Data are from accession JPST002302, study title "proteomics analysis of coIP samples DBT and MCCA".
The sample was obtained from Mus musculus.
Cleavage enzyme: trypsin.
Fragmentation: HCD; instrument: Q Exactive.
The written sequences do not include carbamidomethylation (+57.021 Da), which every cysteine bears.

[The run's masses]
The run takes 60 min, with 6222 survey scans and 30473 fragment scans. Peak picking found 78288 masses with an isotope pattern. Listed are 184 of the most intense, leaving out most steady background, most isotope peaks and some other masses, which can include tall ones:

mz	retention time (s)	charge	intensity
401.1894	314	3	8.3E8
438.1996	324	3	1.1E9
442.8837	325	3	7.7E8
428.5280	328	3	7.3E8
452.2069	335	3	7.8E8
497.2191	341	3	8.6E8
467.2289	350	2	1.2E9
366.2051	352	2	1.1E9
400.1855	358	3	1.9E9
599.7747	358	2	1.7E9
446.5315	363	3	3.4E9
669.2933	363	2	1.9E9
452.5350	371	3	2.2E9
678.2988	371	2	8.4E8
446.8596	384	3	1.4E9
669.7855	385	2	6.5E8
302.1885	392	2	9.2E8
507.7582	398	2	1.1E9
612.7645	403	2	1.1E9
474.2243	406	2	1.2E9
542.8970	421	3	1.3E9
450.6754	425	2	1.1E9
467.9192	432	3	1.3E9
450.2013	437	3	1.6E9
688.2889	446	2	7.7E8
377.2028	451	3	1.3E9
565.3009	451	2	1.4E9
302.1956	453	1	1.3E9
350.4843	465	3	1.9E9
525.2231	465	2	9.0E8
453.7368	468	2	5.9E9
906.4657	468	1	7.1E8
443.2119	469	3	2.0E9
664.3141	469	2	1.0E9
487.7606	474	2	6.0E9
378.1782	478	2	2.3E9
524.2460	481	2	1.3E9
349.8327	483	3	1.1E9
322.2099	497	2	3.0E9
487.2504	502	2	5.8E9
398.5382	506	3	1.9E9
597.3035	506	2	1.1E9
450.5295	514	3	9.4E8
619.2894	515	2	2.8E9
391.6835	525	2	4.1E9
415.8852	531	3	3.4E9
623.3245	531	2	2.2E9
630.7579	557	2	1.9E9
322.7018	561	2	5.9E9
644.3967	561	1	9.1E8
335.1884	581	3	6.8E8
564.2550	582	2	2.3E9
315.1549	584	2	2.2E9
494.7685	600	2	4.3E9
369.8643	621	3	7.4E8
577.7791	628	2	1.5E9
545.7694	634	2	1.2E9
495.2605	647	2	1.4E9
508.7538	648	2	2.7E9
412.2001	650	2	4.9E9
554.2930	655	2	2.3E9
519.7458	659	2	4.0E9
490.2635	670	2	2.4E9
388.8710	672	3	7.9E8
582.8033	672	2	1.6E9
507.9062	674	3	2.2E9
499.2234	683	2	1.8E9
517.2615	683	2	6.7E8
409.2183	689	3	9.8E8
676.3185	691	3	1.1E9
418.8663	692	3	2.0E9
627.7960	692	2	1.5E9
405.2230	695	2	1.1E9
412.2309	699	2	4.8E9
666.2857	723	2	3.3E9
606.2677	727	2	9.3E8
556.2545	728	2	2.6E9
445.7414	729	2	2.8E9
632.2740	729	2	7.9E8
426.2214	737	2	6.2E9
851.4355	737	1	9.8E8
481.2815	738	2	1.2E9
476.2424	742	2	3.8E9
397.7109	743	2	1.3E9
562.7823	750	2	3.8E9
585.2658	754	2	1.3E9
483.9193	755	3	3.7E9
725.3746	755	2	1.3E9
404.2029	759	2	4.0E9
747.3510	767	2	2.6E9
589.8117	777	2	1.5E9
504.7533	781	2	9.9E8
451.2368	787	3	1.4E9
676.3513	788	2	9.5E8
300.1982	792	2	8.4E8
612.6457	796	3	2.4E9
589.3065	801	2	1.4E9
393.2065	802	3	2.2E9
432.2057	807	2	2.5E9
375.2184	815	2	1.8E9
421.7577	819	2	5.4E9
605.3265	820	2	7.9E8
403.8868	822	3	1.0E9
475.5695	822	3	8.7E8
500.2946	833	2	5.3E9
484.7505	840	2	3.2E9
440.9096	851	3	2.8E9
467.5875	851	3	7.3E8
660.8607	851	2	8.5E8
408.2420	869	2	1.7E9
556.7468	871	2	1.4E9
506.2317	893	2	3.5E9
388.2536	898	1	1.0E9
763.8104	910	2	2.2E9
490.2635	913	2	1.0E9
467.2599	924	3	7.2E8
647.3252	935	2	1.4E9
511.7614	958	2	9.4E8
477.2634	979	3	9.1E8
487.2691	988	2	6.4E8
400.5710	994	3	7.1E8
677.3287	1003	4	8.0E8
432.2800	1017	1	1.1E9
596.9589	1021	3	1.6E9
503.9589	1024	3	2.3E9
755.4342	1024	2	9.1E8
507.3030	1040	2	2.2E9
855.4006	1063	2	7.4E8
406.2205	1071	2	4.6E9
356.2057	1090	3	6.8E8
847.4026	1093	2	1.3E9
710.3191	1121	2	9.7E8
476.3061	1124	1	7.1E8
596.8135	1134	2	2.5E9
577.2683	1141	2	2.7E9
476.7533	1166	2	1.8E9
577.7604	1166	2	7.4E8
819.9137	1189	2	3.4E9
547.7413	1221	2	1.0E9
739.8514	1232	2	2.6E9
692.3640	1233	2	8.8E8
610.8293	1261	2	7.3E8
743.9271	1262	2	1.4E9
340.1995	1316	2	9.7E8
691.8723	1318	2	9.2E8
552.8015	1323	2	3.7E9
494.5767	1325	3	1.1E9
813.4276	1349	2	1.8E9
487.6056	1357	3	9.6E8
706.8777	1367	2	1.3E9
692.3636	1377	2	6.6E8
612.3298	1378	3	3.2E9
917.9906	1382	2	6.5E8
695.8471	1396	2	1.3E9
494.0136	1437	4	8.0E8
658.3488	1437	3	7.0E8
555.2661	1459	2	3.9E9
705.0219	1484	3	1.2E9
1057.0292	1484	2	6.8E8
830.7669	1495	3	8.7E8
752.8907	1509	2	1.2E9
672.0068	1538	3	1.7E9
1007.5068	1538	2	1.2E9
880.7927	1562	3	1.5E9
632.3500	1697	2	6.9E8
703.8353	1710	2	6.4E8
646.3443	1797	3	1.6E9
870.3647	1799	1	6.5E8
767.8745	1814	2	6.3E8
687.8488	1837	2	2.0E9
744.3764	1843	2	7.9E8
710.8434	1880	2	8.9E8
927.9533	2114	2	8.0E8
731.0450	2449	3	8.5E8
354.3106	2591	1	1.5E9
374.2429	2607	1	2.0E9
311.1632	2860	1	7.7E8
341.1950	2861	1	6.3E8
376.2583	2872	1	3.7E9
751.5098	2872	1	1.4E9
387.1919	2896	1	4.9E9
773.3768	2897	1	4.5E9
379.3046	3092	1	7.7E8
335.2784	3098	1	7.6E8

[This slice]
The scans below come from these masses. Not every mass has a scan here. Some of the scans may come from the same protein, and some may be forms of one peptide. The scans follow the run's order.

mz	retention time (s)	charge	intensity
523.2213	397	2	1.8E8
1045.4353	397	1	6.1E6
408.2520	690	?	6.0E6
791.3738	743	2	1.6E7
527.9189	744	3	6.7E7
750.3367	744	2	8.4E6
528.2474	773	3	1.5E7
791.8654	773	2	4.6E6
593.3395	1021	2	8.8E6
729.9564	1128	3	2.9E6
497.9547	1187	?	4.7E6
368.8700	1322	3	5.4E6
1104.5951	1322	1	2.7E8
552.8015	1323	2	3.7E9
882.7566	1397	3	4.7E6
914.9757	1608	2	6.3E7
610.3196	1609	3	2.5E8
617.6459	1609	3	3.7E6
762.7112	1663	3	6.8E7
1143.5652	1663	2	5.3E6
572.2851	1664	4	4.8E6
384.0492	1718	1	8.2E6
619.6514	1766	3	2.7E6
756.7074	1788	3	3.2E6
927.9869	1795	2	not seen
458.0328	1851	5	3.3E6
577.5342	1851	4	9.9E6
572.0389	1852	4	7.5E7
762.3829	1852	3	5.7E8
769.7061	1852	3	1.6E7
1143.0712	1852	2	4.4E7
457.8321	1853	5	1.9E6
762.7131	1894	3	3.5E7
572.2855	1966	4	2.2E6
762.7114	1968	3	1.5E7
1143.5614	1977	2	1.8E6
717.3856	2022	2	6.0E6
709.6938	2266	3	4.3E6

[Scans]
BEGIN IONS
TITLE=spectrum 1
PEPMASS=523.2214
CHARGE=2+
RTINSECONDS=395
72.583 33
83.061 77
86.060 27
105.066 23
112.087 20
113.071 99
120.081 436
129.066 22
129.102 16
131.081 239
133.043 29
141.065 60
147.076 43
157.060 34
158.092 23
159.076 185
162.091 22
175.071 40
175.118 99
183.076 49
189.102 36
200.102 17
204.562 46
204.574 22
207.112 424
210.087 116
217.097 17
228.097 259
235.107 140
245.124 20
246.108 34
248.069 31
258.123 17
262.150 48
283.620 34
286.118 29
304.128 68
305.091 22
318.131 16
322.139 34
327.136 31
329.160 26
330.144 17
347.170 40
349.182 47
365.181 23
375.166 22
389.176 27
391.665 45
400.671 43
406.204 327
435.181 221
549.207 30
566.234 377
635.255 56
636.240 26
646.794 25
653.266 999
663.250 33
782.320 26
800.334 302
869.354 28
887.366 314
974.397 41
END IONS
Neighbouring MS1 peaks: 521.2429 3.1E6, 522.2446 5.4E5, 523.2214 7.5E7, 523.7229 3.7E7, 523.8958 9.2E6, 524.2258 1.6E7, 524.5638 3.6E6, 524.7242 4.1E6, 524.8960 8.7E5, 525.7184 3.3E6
Candidate: ASSFSCGSSR 0.99
Peak identities: 112.087 [imm R-17], 120.081 [imm F], 131.081 [a2], 133.043 [imm C(cam)], 141.065 [b2-18], 147.076 [int SS-28], 157.060 [int SS-18], 158.092 [y1-17], 159.076 [b2], 175.071 [int SS], 175.118 [y1], 207.112 [int SF-28], 217.097 [int SF-18], 228.097 [b3-18], 235.107 [int SF], 245.124 [y2-17], 246.108 [b3], 248.069 [int SC], 262.150 [y2], 283.620 [y5^2+], 304.128 [int SSF-18], 305.091 [int SCG], 318.131 [y6-18^2+], 322.139 [int SSF], 327.136 [y6^2+], 349.182 [y3], 375.166 [b4-18], 389.176 [y4-17], 391.665 [y7-18^2+], 400.671 [y7^2+], 406.204 [y4], 435.181 [y8-18^2+], 549.207 [y5-17], 566.234 [y5], 635.255 [y6-18], 636.240 [y6-17], 653.266 [y6], 782.320 [y7-18], 800.334 [y7], 869.354 [y8-18], 887.366 [y8], 974.397 [y9]

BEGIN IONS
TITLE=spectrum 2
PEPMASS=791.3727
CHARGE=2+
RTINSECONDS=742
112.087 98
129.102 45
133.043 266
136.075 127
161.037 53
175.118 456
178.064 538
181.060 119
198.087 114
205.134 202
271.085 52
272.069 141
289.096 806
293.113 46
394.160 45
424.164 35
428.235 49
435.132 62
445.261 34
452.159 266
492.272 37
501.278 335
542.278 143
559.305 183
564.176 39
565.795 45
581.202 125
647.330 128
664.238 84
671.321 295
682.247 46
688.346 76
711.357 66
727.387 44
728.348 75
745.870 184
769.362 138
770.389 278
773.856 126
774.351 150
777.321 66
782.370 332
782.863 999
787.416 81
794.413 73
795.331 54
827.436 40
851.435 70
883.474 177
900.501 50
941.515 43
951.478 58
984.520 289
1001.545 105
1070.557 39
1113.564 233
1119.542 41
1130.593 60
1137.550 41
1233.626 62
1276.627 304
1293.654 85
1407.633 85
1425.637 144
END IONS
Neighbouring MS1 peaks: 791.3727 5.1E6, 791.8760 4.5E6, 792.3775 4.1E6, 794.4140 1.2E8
Candidate: CQYETLVENNRR 0.99
Peak identities: 112.087 [imm R-17], 133.043 [a1], 136.075 [imm Y], 175.118 [y1], 271.085 [b2-18], 272.069 [b2-17], 289.096 [b2], 293.113 [int YE], 394.160 [int YET], 424.164 [a3], 428.235 [y3-17], 435.132 [b3-17], 445.261 [y3], 452.159 [b3], 492.272 [y8-18^2+], 501.278 [y8^2+], 542.278 [y4-17], 559.305 [y4], 564.176 [b4-17], 565.795 [y9^2+], 581.202 [b4], 647.330 [y10^2+], 664.238 [b5-18], 671.321 [y5-17], 682.247 [b5], 688.346 [y5], 711.357 [y11^2+], 770.389 [y6-17], 777.321 [b6-18], 782.370 [parent-18^2+], 782.863 [parent-17^2+], 787.416 [y6], 795.331 [b6], 883.474 [y7-17], 900.501 [y7], 984.520 [y8-17], 1001.545 [y8], 1113.564 [y9-17], 1130.593 [y9], 1276.627 [y10-17], 1293.654 [y10], 1407.633 [b11]

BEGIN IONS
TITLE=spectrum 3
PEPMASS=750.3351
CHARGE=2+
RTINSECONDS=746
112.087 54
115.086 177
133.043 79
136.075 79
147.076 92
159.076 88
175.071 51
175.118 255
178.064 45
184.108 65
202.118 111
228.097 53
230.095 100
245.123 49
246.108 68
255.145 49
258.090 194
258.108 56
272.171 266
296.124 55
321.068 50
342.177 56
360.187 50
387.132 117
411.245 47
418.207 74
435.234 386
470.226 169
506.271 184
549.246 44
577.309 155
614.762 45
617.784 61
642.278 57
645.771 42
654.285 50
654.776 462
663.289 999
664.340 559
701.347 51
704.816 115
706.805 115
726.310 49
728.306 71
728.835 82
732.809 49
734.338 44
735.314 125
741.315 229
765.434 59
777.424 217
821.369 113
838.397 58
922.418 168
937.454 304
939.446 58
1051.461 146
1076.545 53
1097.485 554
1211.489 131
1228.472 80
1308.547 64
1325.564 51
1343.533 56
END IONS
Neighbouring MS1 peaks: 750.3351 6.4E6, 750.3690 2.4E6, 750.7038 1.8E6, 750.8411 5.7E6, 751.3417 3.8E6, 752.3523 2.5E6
Candidate: TGSR[+0.9840]CCISAAPYR 0.90
Peak identities: 112.087 [imm R-17], 133.043 [imm C(cam)], 136.075 [imm Y], 159.076 [b2], 175.118 [y1], 228.097 [b3-18], 245.123 [int SR[+0.9840]], 246.108 [b3], 321.068 [int CC], 418.207 [y3-17], 435.234 [y3], 506.271 [y4], 549.246 [y9^2+], 577.309 [y5], 654.776 [b12-17^2+], 663.289 [b12^2+], 664.340 [y6], 777.424 [y7], 937.454 [y8], 1097.485 [y9], 1325.564 [b12]

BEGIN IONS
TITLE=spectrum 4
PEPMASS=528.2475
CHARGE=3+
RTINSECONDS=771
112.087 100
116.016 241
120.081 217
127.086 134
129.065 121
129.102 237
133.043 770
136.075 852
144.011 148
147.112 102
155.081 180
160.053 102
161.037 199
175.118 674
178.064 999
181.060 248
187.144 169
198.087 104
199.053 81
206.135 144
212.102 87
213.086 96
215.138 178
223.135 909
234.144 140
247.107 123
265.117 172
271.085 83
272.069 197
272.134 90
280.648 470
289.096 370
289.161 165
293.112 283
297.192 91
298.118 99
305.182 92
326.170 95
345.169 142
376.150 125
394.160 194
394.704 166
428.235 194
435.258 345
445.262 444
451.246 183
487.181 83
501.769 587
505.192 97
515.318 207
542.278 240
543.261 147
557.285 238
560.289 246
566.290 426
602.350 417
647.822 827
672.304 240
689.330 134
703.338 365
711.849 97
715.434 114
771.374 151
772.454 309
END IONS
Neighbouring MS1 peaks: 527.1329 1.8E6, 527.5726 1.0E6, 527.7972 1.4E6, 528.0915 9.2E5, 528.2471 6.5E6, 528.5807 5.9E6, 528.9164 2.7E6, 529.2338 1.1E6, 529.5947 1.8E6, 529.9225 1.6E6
Compared with scan 2, the neutral mass is about 0.99 Da heavier. Shared peaks include that scan's b2, y1 and y3. Shifted by that mass, divided by the ion's charge: that scan's y4 to 560.289, y5 to 689.330, y8^2+ to 501.769, y9^2+ to 566.290, y10^2+ to 647.822.
Candidate: CQYETLVEN[+0.9840]NRR 0.99
Peak identities: 112.087 [imm R-17], 133.043 [a1], 136.075 [imm Y], 175.118 [y1], 187.144 [int TL-28], 215.138 [int TL], 223.135 [y3^2+], 265.117 [int YE-28], 271.085 [b2-18], 272.069 [b2-17], 272.134 [y4-17^2+], 280.648 [y4^2+], 289.096 [b2], 293.112 [int YE], 345.169 [y5^2+], 376.150 [int YET-18], 394.160 [int YET], 394.704 [y6^2+], 428.235 [y3-17], 445.262 [y3], 451.246 [y7^2+], 501.769 [y8^2+], 542.278 [y4-18], 543.261 [y4-17], 557.285 [y9-18^2+], 560.289 [y4], 566.290 [y9^2+], 647.822 [y10^2+], 672.304 [y5-17], 689.330 [y5], 703.338 [y11-17^2+], 711.849 [y11^2+], 771.374 [y6-17]

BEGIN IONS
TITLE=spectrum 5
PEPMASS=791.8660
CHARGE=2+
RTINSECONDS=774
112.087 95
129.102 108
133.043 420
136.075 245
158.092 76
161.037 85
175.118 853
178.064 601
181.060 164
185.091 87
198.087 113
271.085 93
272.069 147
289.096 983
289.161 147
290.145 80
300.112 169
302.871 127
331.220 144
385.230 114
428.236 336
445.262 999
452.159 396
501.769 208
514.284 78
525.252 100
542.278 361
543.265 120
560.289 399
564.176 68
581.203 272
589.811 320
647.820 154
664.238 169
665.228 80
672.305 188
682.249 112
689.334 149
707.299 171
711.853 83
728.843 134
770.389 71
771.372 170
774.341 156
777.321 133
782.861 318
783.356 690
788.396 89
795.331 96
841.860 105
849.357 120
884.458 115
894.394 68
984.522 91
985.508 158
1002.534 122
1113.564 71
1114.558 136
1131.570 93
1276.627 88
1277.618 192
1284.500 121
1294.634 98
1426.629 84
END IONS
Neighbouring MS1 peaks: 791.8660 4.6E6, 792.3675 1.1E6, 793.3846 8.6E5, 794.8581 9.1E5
The same neutral mass as scan 4, at another charge and at about the same time. The peaks in common include that scan's b2, y1, y3, y4, y5, y8^2+, y10^2+ and y11^2+.
Candidate: CQYETLVEN[+0.9840]NRR 0.98
Peak identities: 112.087 [imm R-17], 133.043 [a1], 136.075 [imm Y], 158.092 [y1-17], 175.118 [y1], 271.085 [b2-18], 272.069 [b2-17], 289.096 [b2], 331.220 [y2], 428.236 [y3-17], 445.262 [y3], 452.159 [b3], 501.769 [y8^2+], 542.278 [y4-18], 543.265 [y4-17], 560.289 [y4], 564.176 [b4-17], 581.203 [b4], 647.820 [y10^2+], 664.238 [b5-18], 665.228 [b5-17], 672.305 [y5-17], 682.249 [b5], 689.334 [y5], 711.853 [y11^2+], 770.389 [y6-18], 771.372 [y6-17], 777.321 [b6-18], 782.861 [parent-18^2+], 783.356 [parent-17^2+], 788.396 [y6], 795.331 [b6], 884.458 [y7-17], 894.394 [b7], 984.522 [y8-18], 985.508 [y8-17], 1002.534 [y8], 1113.564 [y9-18], 1131.570 [y9], 1276.627 [y10-18], 1277.618 [y10-17], 1294.634 [y10]

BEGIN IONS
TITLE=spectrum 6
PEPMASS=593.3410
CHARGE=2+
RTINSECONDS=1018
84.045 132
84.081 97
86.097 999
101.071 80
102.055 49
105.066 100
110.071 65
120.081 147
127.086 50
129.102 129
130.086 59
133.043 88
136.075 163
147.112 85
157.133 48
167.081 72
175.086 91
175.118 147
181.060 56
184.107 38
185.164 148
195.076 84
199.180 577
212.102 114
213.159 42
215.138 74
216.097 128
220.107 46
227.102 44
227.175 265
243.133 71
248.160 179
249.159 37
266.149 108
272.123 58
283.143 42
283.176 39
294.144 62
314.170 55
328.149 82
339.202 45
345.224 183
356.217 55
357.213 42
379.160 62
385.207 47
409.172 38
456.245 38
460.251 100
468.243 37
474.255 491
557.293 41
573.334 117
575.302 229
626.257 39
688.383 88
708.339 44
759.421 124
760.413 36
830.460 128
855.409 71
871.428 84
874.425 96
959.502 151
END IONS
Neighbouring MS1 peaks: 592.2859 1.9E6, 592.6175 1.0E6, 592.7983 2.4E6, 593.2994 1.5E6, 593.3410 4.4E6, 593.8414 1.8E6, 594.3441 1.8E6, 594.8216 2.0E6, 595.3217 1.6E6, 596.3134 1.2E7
Candidate: LLEAAITPQ[+0.9840]TK 0.98
Peak identities: 84.045 [imm E-18], 84.081 [imm K-17], 86.097 [imm L/I], 102.055 [imm E], 129.102 [y1-18], 130.086 [y1-17], 147.112 [y1], 199.180 [a2], 215.138 [int IT], 227.102 [int PQ[+0.9840]], 227.175 [b2], 243.133 [int LE], 248.160 [y2], 272.123 [int EAA], 314.170 [int LEA], 328.149 [int TPQ[+0.9840]], 356.217 [b3], 357.213 [int AAIT], 385.207 [int LEAA], 456.245 [y4-18], 474.255 [y4], 557.293 [y5-18], 575.302 [y5], 688.383 [y6], 759.421 [y7], 830.460 [y8], 959.502 [y9]

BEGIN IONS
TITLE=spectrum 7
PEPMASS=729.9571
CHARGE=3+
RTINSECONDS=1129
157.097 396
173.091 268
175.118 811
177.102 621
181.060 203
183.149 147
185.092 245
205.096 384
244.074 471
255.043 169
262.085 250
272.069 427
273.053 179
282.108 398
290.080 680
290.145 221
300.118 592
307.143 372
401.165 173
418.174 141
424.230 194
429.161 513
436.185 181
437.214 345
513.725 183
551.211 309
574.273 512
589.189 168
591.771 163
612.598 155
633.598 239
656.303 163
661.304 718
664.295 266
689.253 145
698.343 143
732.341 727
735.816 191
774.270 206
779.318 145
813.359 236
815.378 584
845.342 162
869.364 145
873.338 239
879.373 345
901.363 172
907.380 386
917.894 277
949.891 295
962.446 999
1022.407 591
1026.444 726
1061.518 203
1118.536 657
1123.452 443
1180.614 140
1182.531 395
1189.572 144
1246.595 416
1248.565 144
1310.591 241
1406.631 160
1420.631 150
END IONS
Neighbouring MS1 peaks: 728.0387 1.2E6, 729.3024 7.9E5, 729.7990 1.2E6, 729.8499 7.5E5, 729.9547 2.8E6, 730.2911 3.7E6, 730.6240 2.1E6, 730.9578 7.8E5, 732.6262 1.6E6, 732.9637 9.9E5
Candidate: unidentified

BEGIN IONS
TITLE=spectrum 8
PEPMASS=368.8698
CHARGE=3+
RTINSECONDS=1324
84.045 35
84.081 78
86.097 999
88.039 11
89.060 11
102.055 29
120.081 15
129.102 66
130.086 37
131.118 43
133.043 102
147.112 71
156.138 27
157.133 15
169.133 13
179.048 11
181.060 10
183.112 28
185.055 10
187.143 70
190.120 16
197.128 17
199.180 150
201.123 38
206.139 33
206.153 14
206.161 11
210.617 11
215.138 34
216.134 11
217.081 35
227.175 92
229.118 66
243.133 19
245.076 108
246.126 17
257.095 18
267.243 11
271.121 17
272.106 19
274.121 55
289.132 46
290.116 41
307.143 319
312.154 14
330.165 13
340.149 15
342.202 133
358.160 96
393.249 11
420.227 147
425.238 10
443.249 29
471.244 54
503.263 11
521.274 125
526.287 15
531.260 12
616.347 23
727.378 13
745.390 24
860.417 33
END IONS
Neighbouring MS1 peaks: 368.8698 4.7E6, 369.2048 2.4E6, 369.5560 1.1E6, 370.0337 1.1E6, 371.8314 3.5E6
Candidate: ILDELTLCK 0.99
Peak identities: 84.045 [imm E-18], 84.081 [imm K-17], 86.097 [imm L/I], 88.039 [imm D], 102.055 [imm E], 129.102 [y1-18], 130.086 [y1-17], 133.043 [imm C(cam)], 147.112 [y1], 187.143 [int LT-28], 197.128 [int LT-18], 199.180 [a2], 201.123 [int LD-28], 210.617 [y3^2+], 215.138 [int LT], 217.081 [int DE-28], 227.175 [b2], 229.118 [int LD], 243.133 [int EL], 245.076 [int DE], 246.126 [int LC-28], 274.121 [int LC], 289.132 [y2-18], 290.116 [y2-17], 307.143 [y2], 340.149 [int LDE-18], 342.202 [b3], 358.160 [int LDE], 420.227 [y3], 443.249 [a4], 471.244 [b4], 503.263 [y4-18], 521.274 [y4], 616.347 [y5-18], 745.390 [y6-18], 860.417 [y7-18]

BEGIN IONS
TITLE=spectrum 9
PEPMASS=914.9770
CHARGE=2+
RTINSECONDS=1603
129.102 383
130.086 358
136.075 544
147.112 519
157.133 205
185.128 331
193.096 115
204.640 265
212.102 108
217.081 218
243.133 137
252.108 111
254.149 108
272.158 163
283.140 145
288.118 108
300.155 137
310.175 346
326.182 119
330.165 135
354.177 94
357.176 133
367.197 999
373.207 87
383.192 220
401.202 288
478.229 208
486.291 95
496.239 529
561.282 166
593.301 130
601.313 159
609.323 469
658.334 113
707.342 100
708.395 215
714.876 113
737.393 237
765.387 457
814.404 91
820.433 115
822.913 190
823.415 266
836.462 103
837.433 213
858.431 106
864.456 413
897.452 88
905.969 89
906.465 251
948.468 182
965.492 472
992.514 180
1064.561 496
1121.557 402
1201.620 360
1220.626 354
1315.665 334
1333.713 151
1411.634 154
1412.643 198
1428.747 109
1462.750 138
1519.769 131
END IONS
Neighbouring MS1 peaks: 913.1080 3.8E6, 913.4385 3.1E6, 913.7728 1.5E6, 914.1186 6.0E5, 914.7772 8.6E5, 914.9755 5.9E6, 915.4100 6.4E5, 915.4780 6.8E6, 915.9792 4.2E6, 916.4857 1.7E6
Candidate: LASELNHVQEVLEGYK 0.99
Peak identities: 129.102 [y1-18], 130.086 [y1-17], 136.075 [imm Y], 147.112 [y1], 157.133 [a2], 185.128 [b2], 217.081 [int SE], 243.133 [int EL], 252.108 [int NH], 254.149 [b3-18], 272.158 [b3], 288.118 [int ASE], 300.155 [int LEG], 310.175 [y2], 330.165 [int SEL], 357.176 [int ELN], 367.197 [y3], 373.207 [a4], 383.192 [b4-18], 401.202 [b4], 478.229 [y4-18], 496.239 [y4], 561.282 [b10^2+], 601.313 [y10^2+], 609.323 [y5], 658.334 [y11^2+], 708.395 [y6], 714.876 [y12^2+], 737.393 [a7], 765.387 [b7], 814.404 [y14-17^2+], 822.913 [y14^2+], 823.415 [y14^2+ M+1], 836.462 [a8], 837.433 [y7], 858.431 [y15^2+], 864.456 [b8], 905.969 [parent-18^2+], 906.465 [parent-17^2+], 948.468 [y8-17], 965.492 [y8], 992.514 [b9], 1064.561 [y9], 1121.557 [b10], 1201.620 [y10], 1220.626 [b11], 1315.665 [y11], 1333.713 [b12], 1428.747 [y12], 1462.750 [b13], 1519.769 [b14]

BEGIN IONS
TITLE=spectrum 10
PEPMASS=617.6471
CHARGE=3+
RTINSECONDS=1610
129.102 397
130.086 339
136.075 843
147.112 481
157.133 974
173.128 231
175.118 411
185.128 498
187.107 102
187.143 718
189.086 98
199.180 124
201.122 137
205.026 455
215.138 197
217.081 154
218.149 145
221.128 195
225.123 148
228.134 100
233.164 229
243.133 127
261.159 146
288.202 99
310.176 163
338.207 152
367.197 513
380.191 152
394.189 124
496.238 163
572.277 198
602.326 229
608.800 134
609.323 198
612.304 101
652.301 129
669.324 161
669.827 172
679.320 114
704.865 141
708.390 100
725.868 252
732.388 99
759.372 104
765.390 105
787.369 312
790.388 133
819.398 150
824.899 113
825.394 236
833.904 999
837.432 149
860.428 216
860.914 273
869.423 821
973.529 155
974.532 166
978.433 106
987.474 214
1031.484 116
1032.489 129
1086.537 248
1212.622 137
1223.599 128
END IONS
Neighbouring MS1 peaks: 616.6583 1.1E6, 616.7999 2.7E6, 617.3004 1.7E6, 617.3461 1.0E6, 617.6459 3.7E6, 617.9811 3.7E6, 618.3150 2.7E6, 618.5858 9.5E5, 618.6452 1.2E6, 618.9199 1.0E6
Against scan 9, the neutral mass is about 21.98 Da heavier. The peaks in common include scan 9's b2, b7, y1, y2, y3, y4, y5 and y6. Moved by the same mass, divided by the ion's charge: that scan's b10^2+ to 572.277, y8 to 987.474, y9 to 1086.537, y10 to 1223.599, y10^2+ to 612.304.
Candidate: LASELNHVQEVLEGYK plus a sodium ion in place of a proton (+21.982 Da), site not determined 0.90
Peak identities: 129.102 [y1-18], 130.086 [y1-17], 136.075 [imm Y], 147.112 [y1], 157.133 [a2], 185.128 [b2], 189.086 [int SE-28], 215.138 [int EL-28], 217.081 [int SE], 225.123 [int EL-18], 228.134 [int LN], 243.133 [int EL], 310.176 [y2], 367.197 [y3], 496.238 [y4], 572.277 [b10^2+], 609.323 [y5], 612.304 [y10^2+], 669.324 [y11^2+], 669.827 [y11^2+ M+1], 708.390 [y6], 725.868 [y12^2+], 765.390 [b7], 790.388 [y13^2+], 824.899 [y14-18^2+], 825.394 [y14-17^2+], 833.904 [y14^2+], 860.914 [y15-17^2+], 869.423 [y15^2+], 987.474 [y8], 1086.537 [y9], 1223.599 [y10]

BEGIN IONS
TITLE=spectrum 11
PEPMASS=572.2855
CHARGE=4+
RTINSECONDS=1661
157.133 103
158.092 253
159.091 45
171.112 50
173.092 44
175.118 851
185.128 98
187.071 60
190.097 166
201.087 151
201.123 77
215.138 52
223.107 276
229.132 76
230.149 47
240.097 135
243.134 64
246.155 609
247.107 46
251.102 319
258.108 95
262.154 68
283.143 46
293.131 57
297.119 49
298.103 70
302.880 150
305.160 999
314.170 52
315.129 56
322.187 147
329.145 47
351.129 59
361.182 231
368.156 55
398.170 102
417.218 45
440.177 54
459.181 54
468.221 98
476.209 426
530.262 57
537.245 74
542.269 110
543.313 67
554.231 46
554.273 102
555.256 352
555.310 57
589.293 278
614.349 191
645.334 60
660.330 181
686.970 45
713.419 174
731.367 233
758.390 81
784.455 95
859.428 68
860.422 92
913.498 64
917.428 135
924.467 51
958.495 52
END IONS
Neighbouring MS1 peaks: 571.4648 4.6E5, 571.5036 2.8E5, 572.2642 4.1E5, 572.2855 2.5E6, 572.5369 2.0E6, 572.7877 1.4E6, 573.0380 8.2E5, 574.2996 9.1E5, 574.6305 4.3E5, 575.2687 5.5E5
Candidate: TKLEAAVAEAEQQGEAALN[+0.9840]DAR 0.99
Peak identities: 157.133 [int AL-28], 158.092 [y1-17], 171.112 [int AV], 173.092 [int EA-28], 175.118 [y1], 185.128 [int AL], 187.071 [int GE], 201.087 [int EA], 215.138 [int LE-28], 229.132 [y2-17], 230.149 [b2], 240.097 [int EQ-18], 243.134 [int LE], 246.155 [y2], 258.108 [int EQ], 297.119 [int QGE-18], 314.170 [int LEA], 315.129 [int QGE], 329.145 [int AEQ], 361.182 [y3], 459.181 [y4-17], 476.209 [y4], 543.313 [b5], 589.293 [y5], 614.349 [b6], 660.330 [y6], 713.419 [b7], 731.367 [y7], 784.455 [b8], 913.498 [b9], 917.428 [y9]

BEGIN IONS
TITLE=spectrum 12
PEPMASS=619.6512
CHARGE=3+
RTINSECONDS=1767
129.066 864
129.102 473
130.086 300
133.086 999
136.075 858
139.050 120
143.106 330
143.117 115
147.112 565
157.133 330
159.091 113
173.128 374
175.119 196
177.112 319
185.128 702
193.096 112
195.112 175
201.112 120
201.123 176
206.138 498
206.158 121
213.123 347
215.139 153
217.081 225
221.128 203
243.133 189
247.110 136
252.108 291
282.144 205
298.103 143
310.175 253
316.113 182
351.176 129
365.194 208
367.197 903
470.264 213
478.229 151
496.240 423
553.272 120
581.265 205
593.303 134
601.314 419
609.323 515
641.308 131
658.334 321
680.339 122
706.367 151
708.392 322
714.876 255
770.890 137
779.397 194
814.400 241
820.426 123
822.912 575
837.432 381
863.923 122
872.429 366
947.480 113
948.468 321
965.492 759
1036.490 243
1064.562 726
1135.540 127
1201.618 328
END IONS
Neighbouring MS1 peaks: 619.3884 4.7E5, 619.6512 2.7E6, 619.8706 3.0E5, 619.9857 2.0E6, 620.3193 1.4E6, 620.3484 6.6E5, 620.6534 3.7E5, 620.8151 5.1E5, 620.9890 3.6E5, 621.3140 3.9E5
Candidate: none found

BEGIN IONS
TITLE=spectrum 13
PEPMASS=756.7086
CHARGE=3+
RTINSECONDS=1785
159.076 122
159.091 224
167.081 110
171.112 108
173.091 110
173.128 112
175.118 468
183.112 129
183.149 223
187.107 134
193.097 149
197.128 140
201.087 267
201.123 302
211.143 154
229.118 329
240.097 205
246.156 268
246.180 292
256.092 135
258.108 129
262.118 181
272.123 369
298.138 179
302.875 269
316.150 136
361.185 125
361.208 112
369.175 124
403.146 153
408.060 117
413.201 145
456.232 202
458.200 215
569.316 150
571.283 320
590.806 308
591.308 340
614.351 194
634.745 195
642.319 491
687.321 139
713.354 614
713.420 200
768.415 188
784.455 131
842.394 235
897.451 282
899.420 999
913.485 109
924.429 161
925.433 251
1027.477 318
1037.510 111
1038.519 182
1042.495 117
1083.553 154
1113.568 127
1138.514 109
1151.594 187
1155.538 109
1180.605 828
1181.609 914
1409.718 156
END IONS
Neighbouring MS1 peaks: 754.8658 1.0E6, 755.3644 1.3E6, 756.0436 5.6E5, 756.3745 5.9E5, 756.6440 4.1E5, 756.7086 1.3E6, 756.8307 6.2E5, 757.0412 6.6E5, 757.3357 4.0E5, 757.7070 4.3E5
Against scan 11, the neutral mass is about 18.01 Da lighter. Shared peaks include scan 11's b6, b7, b8, y1, y2 and y3. Moved by the same mass: that scan's y4 to 458.200, y5 to 571.283, y6 to 642.319, y7 to 713.354, y9 to 899.420.
Candidate: TKLEAAVAEAEQQGEAALN[-17.0265]DAR 0.75
Peak identities: 175.118 [y1], 240.097 [int GEA-18], 246.156 [y2], 258.108 [int GEA], 272.123 [int EAA], 361.185 [y3], 458.200 [y4], 571.283 [y5], 614.351 [b6], 642.319 [y6], 713.354 [y7], 713.420 [b7], 784.455 [b8], 842.394 [y8], 897.451 [b18-17^2+], 899.420 [y9], 1027.477 [y10], 1113.568 [b11], 1138.514 [y11-17], 1155.538 [y11]

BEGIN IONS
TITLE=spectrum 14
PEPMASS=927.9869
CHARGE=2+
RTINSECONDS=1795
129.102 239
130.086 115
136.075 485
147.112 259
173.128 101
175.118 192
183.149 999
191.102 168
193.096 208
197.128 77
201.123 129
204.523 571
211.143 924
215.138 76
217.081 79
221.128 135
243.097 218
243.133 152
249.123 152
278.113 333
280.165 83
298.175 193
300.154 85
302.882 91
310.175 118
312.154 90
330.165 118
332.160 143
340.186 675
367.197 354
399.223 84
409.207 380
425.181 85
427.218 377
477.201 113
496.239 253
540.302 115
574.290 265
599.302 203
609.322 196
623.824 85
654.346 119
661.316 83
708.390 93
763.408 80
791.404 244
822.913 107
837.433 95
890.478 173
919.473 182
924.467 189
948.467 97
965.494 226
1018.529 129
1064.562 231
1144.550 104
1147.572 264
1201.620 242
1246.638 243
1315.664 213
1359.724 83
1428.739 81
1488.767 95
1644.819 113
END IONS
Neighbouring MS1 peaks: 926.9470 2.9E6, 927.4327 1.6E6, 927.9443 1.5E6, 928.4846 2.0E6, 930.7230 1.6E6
Against scan 9, this peptide measures about 26.02 Da heavier. Shared peaks include scan 9's y6, y7, y8, y9, y10, y11, y12 and y14^2+. Moved by the same mass: scan 9's b2 to 211.143, b3 to 298.175, b4 to 427.218, b7 to 791.404, b8 to 890.478.
Candidate: [+26.0157]-LASELNHVQEVLEGYK 0.80
Peak identities: 129.102 [y1-18], 130.086 [y1-17], 136.075 [imm Y], 147.112 [y1], 183.149 [a2], 211.143 [b2], 215.138 [int EL-28], 217.081 [int SE], 243.133 [int EL], 280.165 [b3-18], 298.175 [b3], 300.154 [int LEG], 310.175 [y2], 312.154 [int SEL-18], 330.165 [int SEL], 367.197 [y3], 399.223 [a4], 409.207 [b4-18], 427.218 [b4], 496.239 [y4], 540.302 [b5], 574.290 [b10^2+], 609.322 [y5], 623.824 [b11^2+], 654.346 [b6], 708.390 [y6], 763.408 [a7], 791.404 [b7], 822.913 [y14^2+], 837.433 [y7], 890.478 [b8], 919.473 [parent-17^2+], 948.467 [y8-17], 965.494 [y8], 1018.529 [b9], 1064.562 [y9], 1147.572 [b10], 1201.620 [y10], 1246.638 [b11], 1315.664 [y11], 1359.724 [b12], 1428.739 [y12], 1488.767 [b13], 1644.819 [y14]

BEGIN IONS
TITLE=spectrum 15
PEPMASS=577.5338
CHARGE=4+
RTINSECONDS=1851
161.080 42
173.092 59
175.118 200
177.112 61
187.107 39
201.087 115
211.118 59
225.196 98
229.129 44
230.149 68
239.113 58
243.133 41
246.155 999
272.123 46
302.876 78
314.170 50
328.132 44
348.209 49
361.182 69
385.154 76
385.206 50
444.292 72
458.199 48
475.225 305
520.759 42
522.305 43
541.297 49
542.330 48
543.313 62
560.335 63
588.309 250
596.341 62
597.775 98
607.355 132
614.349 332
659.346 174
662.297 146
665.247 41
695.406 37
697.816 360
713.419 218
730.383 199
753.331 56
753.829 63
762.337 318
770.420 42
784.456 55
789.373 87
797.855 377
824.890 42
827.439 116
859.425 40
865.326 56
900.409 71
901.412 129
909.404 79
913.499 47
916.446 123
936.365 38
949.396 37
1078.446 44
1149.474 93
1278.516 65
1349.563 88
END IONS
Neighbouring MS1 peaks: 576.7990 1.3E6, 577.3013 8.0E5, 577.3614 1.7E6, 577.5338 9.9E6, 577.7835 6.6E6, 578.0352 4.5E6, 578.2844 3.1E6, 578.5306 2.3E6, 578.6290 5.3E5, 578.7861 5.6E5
Candidate: no reliable match

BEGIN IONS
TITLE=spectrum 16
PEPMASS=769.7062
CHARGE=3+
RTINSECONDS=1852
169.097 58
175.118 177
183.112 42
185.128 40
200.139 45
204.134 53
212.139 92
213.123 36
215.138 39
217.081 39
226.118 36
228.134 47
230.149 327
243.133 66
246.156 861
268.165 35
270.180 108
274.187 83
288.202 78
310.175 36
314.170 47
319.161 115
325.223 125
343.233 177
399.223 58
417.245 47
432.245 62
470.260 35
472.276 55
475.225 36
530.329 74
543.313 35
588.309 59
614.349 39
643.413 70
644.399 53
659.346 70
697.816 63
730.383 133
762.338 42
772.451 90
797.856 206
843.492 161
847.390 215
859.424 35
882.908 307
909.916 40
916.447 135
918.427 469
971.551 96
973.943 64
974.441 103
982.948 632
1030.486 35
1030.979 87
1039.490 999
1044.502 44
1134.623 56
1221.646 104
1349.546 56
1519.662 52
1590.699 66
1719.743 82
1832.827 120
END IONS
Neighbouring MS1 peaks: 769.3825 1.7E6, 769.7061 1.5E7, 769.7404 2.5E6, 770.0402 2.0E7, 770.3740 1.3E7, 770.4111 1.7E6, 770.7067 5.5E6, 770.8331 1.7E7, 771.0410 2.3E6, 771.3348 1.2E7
Against scan 11, this peptide measures about 20.98 Da heavier. Shared peaks include scan 11's b2, b5, b6, y1 and y2.
Candidate: TKLEAAVAEAEQQGEAALNDAR, carrying a sodium ion in place of a proton (+21.982 Da) at an undetermined site 0.90
Peak identities: 175.118 [y1], 185.128 [int AL], 200.139 [int LN-28], 212.139 [b2-18], 213.123 [b2-17], 215.138 [int LE-28], 228.134 [int LN], 230.149 [b2], 243.133 [int LE], 246.156 [y2], 314.170 [int LEA], 325.223 [b3-18], 343.233 [b3], 472.276 [b4], 475.225 [y4], 543.313 [b5], 588.309 [y5], 614.349 [b6], 659.346 [y6], 697.816 [y13^2+], 730.383 [y7], 762.338 [y14^2+], 797.856 [y15^2+], 847.390 [y16^2+], 859.424 [y8], 882.908 [y17^2+], 909.916 [y18-17^2+], 916.447 [y9], 918.427 [y18^2+], 973.943 [y19-18^2+], 974.441 [y19-17^2+], 982.948 [y19^2+], 1030.486 [y20-18^2+], 1030.979 [y20-17^2+], 1039.490 [y20^2+], 1044.502 [y10]

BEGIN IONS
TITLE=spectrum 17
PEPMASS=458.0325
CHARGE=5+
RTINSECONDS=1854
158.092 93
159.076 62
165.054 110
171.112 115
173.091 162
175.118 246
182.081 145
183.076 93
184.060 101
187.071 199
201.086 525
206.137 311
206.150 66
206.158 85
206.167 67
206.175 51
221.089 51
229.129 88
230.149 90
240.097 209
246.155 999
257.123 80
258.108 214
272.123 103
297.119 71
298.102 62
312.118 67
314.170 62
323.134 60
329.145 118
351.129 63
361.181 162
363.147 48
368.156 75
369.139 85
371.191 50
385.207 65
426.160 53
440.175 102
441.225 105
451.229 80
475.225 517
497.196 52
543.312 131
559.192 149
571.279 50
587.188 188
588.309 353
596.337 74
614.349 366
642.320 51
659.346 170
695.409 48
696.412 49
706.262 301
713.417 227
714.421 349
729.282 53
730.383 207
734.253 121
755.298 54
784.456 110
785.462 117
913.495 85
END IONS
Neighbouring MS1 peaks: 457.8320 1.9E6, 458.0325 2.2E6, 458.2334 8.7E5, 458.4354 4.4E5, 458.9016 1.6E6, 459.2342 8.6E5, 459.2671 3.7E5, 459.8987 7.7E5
Candidate: TKLEAAVAEAEQQGEAALNDAR at M+1 0.95
Peak identities: 158.092 [y1-17], 159.076 [int GE-28], 171.112 [int AV], 173.091 [int EA-28], 175.118 [y1], 183.076 [int EA-18], 187.071 [int GE], 201.086 [int EA], 229.129 [y2-17], 230.149 [b2], 240.097 [int EQ-18], 246.155 [y2], 257.123 [int QQ], 258.108 [int EQ], 272.123 [int EAA], 314.170 [int LEA], 329.145 [int AEQ], 361.181 [y3], 371.191 [int EAAV], 385.207 [int LEAA], 475.225 [y4], 543.312 [b5], 571.279 [y5-17], 588.309 [y5], 596.337 [b6-18], 614.349 [b6], 642.320 [y6-17], 659.346 [y6], 695.409 [b7-18], 696.412 [b7-18 M+1], 713.417 [b7], 714.421 [b7 M+1], 730.383 [y7], 784.456 [b8], 785.462 [b8 M+1], 913.495 [b9]

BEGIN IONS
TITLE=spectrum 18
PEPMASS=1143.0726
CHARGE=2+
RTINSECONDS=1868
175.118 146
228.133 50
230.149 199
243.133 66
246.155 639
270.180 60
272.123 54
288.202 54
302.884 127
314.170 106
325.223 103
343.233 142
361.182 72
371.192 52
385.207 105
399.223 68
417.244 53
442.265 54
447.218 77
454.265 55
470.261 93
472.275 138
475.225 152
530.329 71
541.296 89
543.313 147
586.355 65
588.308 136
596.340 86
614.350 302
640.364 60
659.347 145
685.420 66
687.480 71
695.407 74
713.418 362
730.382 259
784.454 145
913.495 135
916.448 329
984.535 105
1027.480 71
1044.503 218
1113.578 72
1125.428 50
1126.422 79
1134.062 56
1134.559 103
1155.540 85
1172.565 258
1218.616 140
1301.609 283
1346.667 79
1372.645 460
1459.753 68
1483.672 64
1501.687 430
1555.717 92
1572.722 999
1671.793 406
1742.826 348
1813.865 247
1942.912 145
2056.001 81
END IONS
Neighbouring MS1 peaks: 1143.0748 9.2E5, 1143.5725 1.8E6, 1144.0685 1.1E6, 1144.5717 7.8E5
Against scan 11, the neutral mass is about 0.98 Da lighter. Recurring here: that scan's b5, b6, b7, b8, b9, y1, y2 and y3. Shifted by that mass: scan 11's y4 to 475.225, y5 to 588.308, y6 to 659.347, y7 to 730.382, y9 to 916.448.
Candidate: TKLEAAVAEAEQQGEAALNDAR 0.99
Peak identities: 175.118 [y1], 228.133 [int LN], 230.149 [b2], 243.133 [int LE], 246.155 [y2], 272.123 [int EAA], 314.170 [int LEA], 325.223 [b3-18], 343.233 [b3], 361.182 [y3], 371.192 [int EAAV], 385.207 [int LEAA], 442.265 [int KLEA], 454.265 [b4-18], 472.275 [b4], 475.225 [y4], 543.313 [b5], 586.355 [a6], 588.308 [y5], 596.340 [b6-18], 614.350 [b6], 659.347 [y6], 685.420 [a7], 695.407 [b7-18], 713.418 [b7], 730.382 [y7], 784.454 [b8], 913.495 [b9], 916.448 [y9], 984.535 [b10], 1027.480 [y10-17], 1044.503 [y10], 1113.578 [b11], 1134.062 [parent-18^2+], 1134.559 [parent-17^2+], 1155.540 [y11-17], 1172.565 [y11], 1301.609 [y12], 1372.645 [y13], 1483.672 [y14-18], 1501.687 [y14], 1572.722 [y15], 1671.793 [y16], 1742.826 [y17], 1813.865 [y18], 1942.912 [y19], 2056.001 [y20]

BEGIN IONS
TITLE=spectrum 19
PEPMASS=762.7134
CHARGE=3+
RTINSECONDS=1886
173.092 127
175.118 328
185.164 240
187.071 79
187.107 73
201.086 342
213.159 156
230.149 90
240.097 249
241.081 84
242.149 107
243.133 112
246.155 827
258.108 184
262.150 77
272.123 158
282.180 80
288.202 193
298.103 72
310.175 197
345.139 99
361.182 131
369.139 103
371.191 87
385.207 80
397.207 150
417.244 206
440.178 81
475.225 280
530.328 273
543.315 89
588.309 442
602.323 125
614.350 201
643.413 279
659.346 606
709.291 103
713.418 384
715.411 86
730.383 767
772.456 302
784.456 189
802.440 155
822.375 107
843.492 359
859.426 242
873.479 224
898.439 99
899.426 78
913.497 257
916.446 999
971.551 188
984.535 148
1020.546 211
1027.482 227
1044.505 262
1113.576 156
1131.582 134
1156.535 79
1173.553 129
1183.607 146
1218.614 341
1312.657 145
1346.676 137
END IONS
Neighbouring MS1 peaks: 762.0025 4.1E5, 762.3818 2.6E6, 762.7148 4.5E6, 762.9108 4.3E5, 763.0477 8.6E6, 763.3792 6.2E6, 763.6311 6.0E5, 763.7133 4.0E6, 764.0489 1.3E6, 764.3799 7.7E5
Same neutral mass as scan 11, in a different charge state, but 4 min later. A modification may sit on another residue here, which would move the fragments between the two sites. Recurring here: that scan's b5, b6, b7, b8, b9, y1, y2 and y3.
Candidate: TKLEAAVAEAEQ[+0.9840]QGEAALNDAR 0.75; else TKLEAAVAEAEQQGEAALNDAR at M+1 0.20
Either deamidation, or the instrument picked a heavier isotope.
Peak identities for the leading candidate: 173.092 [int EA-28], 175.118 [y1], 187.071 [int GE], 201.086 [int EA], 230.149 [b2], 242.149 [int AAV], 243.133 [int LE], 246.155 [y2], 258.108 [int Q[+0.9840]Q], 272.123 [int EAA], 361.182 [y3], 371.191 [int EAAV], 385.207 [int LEAA], 475.225 [y4], 543.315 [b5], 588.309 [y5], 614.350 [b6], 659.346 [y6], 713.418 [b7], 730.383 [y7], 784.456 [b8], 859.426 [y8], 898.439 [y9-18], 899.426 [y9-17], 913.497 [b9], 916.446 [y9], 984.535 [b10], 1027.482 [y10-17], 1044.505 [y10], 1113.576 [b11], 1173.553 [y11]

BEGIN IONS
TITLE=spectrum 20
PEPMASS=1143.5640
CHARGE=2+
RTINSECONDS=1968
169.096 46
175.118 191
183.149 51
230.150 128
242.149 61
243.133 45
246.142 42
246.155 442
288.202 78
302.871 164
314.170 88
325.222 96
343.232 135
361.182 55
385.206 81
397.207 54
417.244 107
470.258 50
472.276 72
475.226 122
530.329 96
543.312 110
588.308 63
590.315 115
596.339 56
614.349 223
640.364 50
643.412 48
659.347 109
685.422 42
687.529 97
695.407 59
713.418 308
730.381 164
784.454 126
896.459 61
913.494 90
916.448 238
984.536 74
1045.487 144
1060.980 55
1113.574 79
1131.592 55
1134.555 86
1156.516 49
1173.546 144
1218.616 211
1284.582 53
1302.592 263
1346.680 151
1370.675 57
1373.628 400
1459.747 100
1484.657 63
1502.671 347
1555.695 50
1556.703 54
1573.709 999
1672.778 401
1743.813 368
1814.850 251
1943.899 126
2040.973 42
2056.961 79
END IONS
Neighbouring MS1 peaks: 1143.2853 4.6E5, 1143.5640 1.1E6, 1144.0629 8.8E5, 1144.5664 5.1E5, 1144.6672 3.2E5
The same neutral mass as scan 11, at another charge, but 5 min later. A modification may sit on another residue here, which would move the fragments between the two sites. Recurring here: that scan's b5, b6, b7, b8, b9, y1, y2 and y3.
Candidate: TKLEAAVAEAEQQ[+0.9840]GEAALNDAR 0.99
Peak identities: 175.118 [y1], 230.150 [b2], 242.149 [int AAV], 243.133 [int LE], 246.155 [y2], 314.170 [int LEA], 325.222 [b3-18], 343.232 [b3], 361.182 [y3], 385.206 [int LEAA], 472.276 [b4], 475.226 [y4], 543.312 [b5], 588.308 [y5], 596.339 [b6-18], 614.349 [b6], 659.347 [y6], 685.422 [a7], 695.407 [b7-18], 713.418 [b7], 730.381 [y7], 784.454 [b8], 913.494 [b9], 916.448 [y9], 984.536 [b10], 1045.487 [y10], 1113.574 [b11], 1134.555 [parent-18^2+], 1156.516 [y11-17], 1173.546 [y11], 1284.582 [y12-18], 1302.592 [y12], 1370.675 [b13], 1373.628 [y13], 1484.657 [y14-18], 1502.671 [y14], 1555.695 [y15-18], 1556.703 [y15-18 M+1], 1573.709 [y15], 1672.778 [y16], 1743.813 [y17], 1814.850 [y18], 1943.899 [y19], 2040.973 [b20], 2056.961 [y20]

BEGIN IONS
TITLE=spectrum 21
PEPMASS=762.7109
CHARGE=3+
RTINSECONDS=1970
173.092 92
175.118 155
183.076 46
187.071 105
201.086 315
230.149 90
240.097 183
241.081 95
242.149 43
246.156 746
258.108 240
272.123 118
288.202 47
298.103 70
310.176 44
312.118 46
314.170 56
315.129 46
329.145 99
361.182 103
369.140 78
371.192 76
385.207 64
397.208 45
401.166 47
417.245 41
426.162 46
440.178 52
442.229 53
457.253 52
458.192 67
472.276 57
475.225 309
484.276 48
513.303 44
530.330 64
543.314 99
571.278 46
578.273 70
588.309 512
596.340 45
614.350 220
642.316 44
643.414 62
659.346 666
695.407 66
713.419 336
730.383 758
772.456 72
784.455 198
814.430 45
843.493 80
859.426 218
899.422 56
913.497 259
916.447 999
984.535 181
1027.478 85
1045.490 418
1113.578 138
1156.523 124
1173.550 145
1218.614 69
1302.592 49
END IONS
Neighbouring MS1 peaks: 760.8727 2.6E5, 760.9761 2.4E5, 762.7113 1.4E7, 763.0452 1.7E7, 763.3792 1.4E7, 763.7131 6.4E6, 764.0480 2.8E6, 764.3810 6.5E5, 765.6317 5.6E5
The same neutral mass as scan 11, at another charge, but 5 min later. A modification may sit on another residue here, which would move the fragments between the two sites. Recurring here: that scan's b5, b6, b7, b8, b9, y1, y2 and y3.
Candidate: TKLEAAVAEAEQQ[+0.9840]GEAALNDAR 0.98
Peak identities: 173.092 [int EA-28], 175.118 [y1], 183.076 [int EA-18], 187.071 [int Q[+0.9840]G], 201.086 [int EA], 230.149 [b2], 240.097 [int EQ-18], 242.149 [int AAV], 246.156 [y2], 258.108 [int EQ], 272.123 [int EAA], 314.170 [int LEA], 315.129 [int QQ[+0.9840]G], 329.145 [int AEQ], 361.182 [y3], 371.192 [int EAAV], 385.207 [int LEAA], 401.166 [int AEAE], 457.253 [b9^2+], 472.276 [b4], 475.225 [y4], 543.314 [b5], 571.278 [y5-17], 578.273 [y11-18^2+], 588.309 [y5], 596.340 [b6-18], 614.350 [b6], 642.316 [y6-17], 659.346 [y6], 695.407 [b7-18], 713.419 [b7], 730.383 [y7], 784.455 [b8], 859.426 [y8], 899.422 [y9-17], 913.497 [b9], 916.447 [y9], 984.535 [b10], 1027.478 [y10-18], 1045.490 [y10], 1113.578 [b11], 1156.523 [y11-17], 1173.550 [y11], 1302.592 [y12]

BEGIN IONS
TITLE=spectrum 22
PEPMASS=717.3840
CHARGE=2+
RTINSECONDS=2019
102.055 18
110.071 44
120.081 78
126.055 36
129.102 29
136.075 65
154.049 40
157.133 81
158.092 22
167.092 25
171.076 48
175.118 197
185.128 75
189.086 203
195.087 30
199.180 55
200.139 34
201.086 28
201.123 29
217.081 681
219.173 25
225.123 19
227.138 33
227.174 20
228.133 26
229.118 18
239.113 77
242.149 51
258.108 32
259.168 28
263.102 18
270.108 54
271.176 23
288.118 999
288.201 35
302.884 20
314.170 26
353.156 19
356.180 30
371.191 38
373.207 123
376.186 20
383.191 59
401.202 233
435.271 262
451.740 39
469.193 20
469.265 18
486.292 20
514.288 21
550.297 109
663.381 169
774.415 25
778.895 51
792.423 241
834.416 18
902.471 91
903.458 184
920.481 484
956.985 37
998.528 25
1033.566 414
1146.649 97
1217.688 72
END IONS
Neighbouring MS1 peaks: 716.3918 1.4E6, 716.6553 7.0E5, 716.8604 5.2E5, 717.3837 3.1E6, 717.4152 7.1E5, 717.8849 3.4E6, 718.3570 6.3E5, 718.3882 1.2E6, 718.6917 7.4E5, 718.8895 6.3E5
Candidate: SEALIQEIDFLR 0.99
Peak identities: 102.055 [imm E], 120.081 [imm F], 157.133 [int AL-28], 158.092 [y1-17], 175.118 [y1], 185.128 [int AL], 189.086 [a2], 199.180 [int LI-28], 201.086 [int EA], 201.123 [int ID-28], 217.081 [b2], 227.174 [int LI], 229.118 [int ID], 242.149 [int IQ], 258.108 [int QE], 263.102 [int DF], 270.108 [b3-18], 271.176 [y2-17], 288.118 [b3], 288.201 [y2], 314.170 [int EAL], 371.191 [int IQE], 373.207 [a4], 376.186 [int IDF], 383.191 [b4-18], 401.202 [b4], 435.271 [y3], 451.740 [y7-18^2+], 486.292 [a5], 514.288 [b5], 550.297 [y4], 663.381 [y5], 774.415 [y6-18], 792.423 [y6], 902.471 [y7-18], 903.458 [y7-17], 920.481 [y7], 1033.566 [y8], 1146.649 [y9], 1217.688 [y10]

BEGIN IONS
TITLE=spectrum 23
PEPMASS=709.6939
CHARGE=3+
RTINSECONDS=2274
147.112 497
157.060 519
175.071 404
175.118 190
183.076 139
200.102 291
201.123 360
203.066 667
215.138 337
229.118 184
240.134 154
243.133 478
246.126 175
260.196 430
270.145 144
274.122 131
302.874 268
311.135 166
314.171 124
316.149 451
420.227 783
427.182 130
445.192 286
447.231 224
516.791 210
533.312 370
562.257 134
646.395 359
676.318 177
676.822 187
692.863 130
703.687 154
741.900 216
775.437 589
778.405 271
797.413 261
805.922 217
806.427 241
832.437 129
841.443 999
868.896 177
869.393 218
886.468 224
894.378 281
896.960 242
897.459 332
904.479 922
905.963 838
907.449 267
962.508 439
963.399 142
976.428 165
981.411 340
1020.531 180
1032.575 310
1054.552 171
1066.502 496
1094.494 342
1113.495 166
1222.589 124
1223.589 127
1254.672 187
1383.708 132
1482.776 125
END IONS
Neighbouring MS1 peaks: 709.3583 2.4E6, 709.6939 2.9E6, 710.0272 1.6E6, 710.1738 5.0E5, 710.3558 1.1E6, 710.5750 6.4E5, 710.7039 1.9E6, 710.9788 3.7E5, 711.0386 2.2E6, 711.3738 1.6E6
Candidate: SDLEAHVES[+27.9949]LKEDLLCLK 0.60; else SDLEAHVESLK[+27.9949]EDLLCLK 0.20
Same sequence; the site is what is uncertain.
Peak identities for the leading candidate: 147.112 [y1], 175.071 [a2], 203.066 [b2], 260.196 [y2], 314.171 [int LEA], 316.149 [b3], 420.227 [y3], 427.182 [b4-18], 445.192 [b4], 533.312 [y4], 646.395 [y5], 703.687 [parent-18^3+], 797.413 [y13-18^2+], 806.427 [y13^2+], 897.459 [y15-18^2+]

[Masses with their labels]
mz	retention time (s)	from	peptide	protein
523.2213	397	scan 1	ASSFSCGSSR	-
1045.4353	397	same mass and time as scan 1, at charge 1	ASSFSCGSSR	-
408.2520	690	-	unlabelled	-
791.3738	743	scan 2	CQYETLVENNRR	-
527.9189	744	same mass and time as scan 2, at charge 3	CQYETLVENNRR	-
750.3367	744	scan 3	TGSR[+0.9840]CCISAAPYR	-
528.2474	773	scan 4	CQYETLVEN[+0.9840]NRR	-
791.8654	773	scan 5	CQYETLVEN[+0.9840]NRR	-
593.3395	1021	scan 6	LLEAAITPQ[+0.9840]TK	Cth
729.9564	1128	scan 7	unlabelled	-
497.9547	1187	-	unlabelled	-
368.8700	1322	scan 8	ILDELTLCK	-
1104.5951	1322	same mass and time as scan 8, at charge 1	ILDELTLCK	-
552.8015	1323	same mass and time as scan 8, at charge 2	ILDELTLCK	-
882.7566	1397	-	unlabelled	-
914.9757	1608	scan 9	LASELNHVQEVLEGYK	-
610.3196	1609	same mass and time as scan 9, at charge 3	LASELNHVQEVLEGYK	-
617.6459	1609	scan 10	LASELNHVQEVLEGYK + a sodium ion in place of a proton (+21.982 Da) (site open)	-
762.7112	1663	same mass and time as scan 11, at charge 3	TKLEAAVAEAEQQGEAALN[+0.9840]DAR	-
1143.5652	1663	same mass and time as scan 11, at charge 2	TKLEAAVAEAEQQGEAALN[+0.9840]DAR	-
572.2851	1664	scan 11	TKLEAAVAEAEQQGEAALN[+0.9840]DAR	-
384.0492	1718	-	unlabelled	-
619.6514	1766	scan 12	unlabelled	-
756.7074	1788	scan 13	TKLEAAVAEAEQQGEAALN[-17.0265]DAR (uncertain)	-
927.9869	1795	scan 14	[+26.0157]-LASELNHVQEVLEGYK (uncertain)	-
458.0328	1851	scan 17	TKLEAAVAEAEQQGEAALNDAR at M+1	-
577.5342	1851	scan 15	unlabelled	-
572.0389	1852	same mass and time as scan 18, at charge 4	TKLEAAVAEAEQQGEAALNDAR	-
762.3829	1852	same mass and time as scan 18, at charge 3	TKLEAAVAEAEQQGEAALNDAR	-
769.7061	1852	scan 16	TKLEAAVAEAEQQGEAALNDAR, carrying a sodium ion in place of a proton (+21.982 Da) at an undetermined site	-
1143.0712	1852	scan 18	TKLEAAVAEAEQQGEAALNDAR	-
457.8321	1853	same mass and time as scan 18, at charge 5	TKLEAAVAEAEQQGEAALNDAR	-
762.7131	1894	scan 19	TKLEAAVAEAEQ[+0.9840]QGEAALNDAR (uncertain)	-
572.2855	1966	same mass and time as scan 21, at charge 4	TKLEAAVAEAEQQ[+0.9840]GEAALNDAR	-
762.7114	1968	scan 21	TKLEAAVAEAEQQ[+0.9840]GEAALNDAR	-
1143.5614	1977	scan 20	TKLEAAVAEAEQQ[+0.9840]GEAALNDAR	-
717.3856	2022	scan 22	SEALIQEIDFLR	-
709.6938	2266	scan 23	SDLEAHVES[+27.9949]LKEDLLCLK (uncertain)	-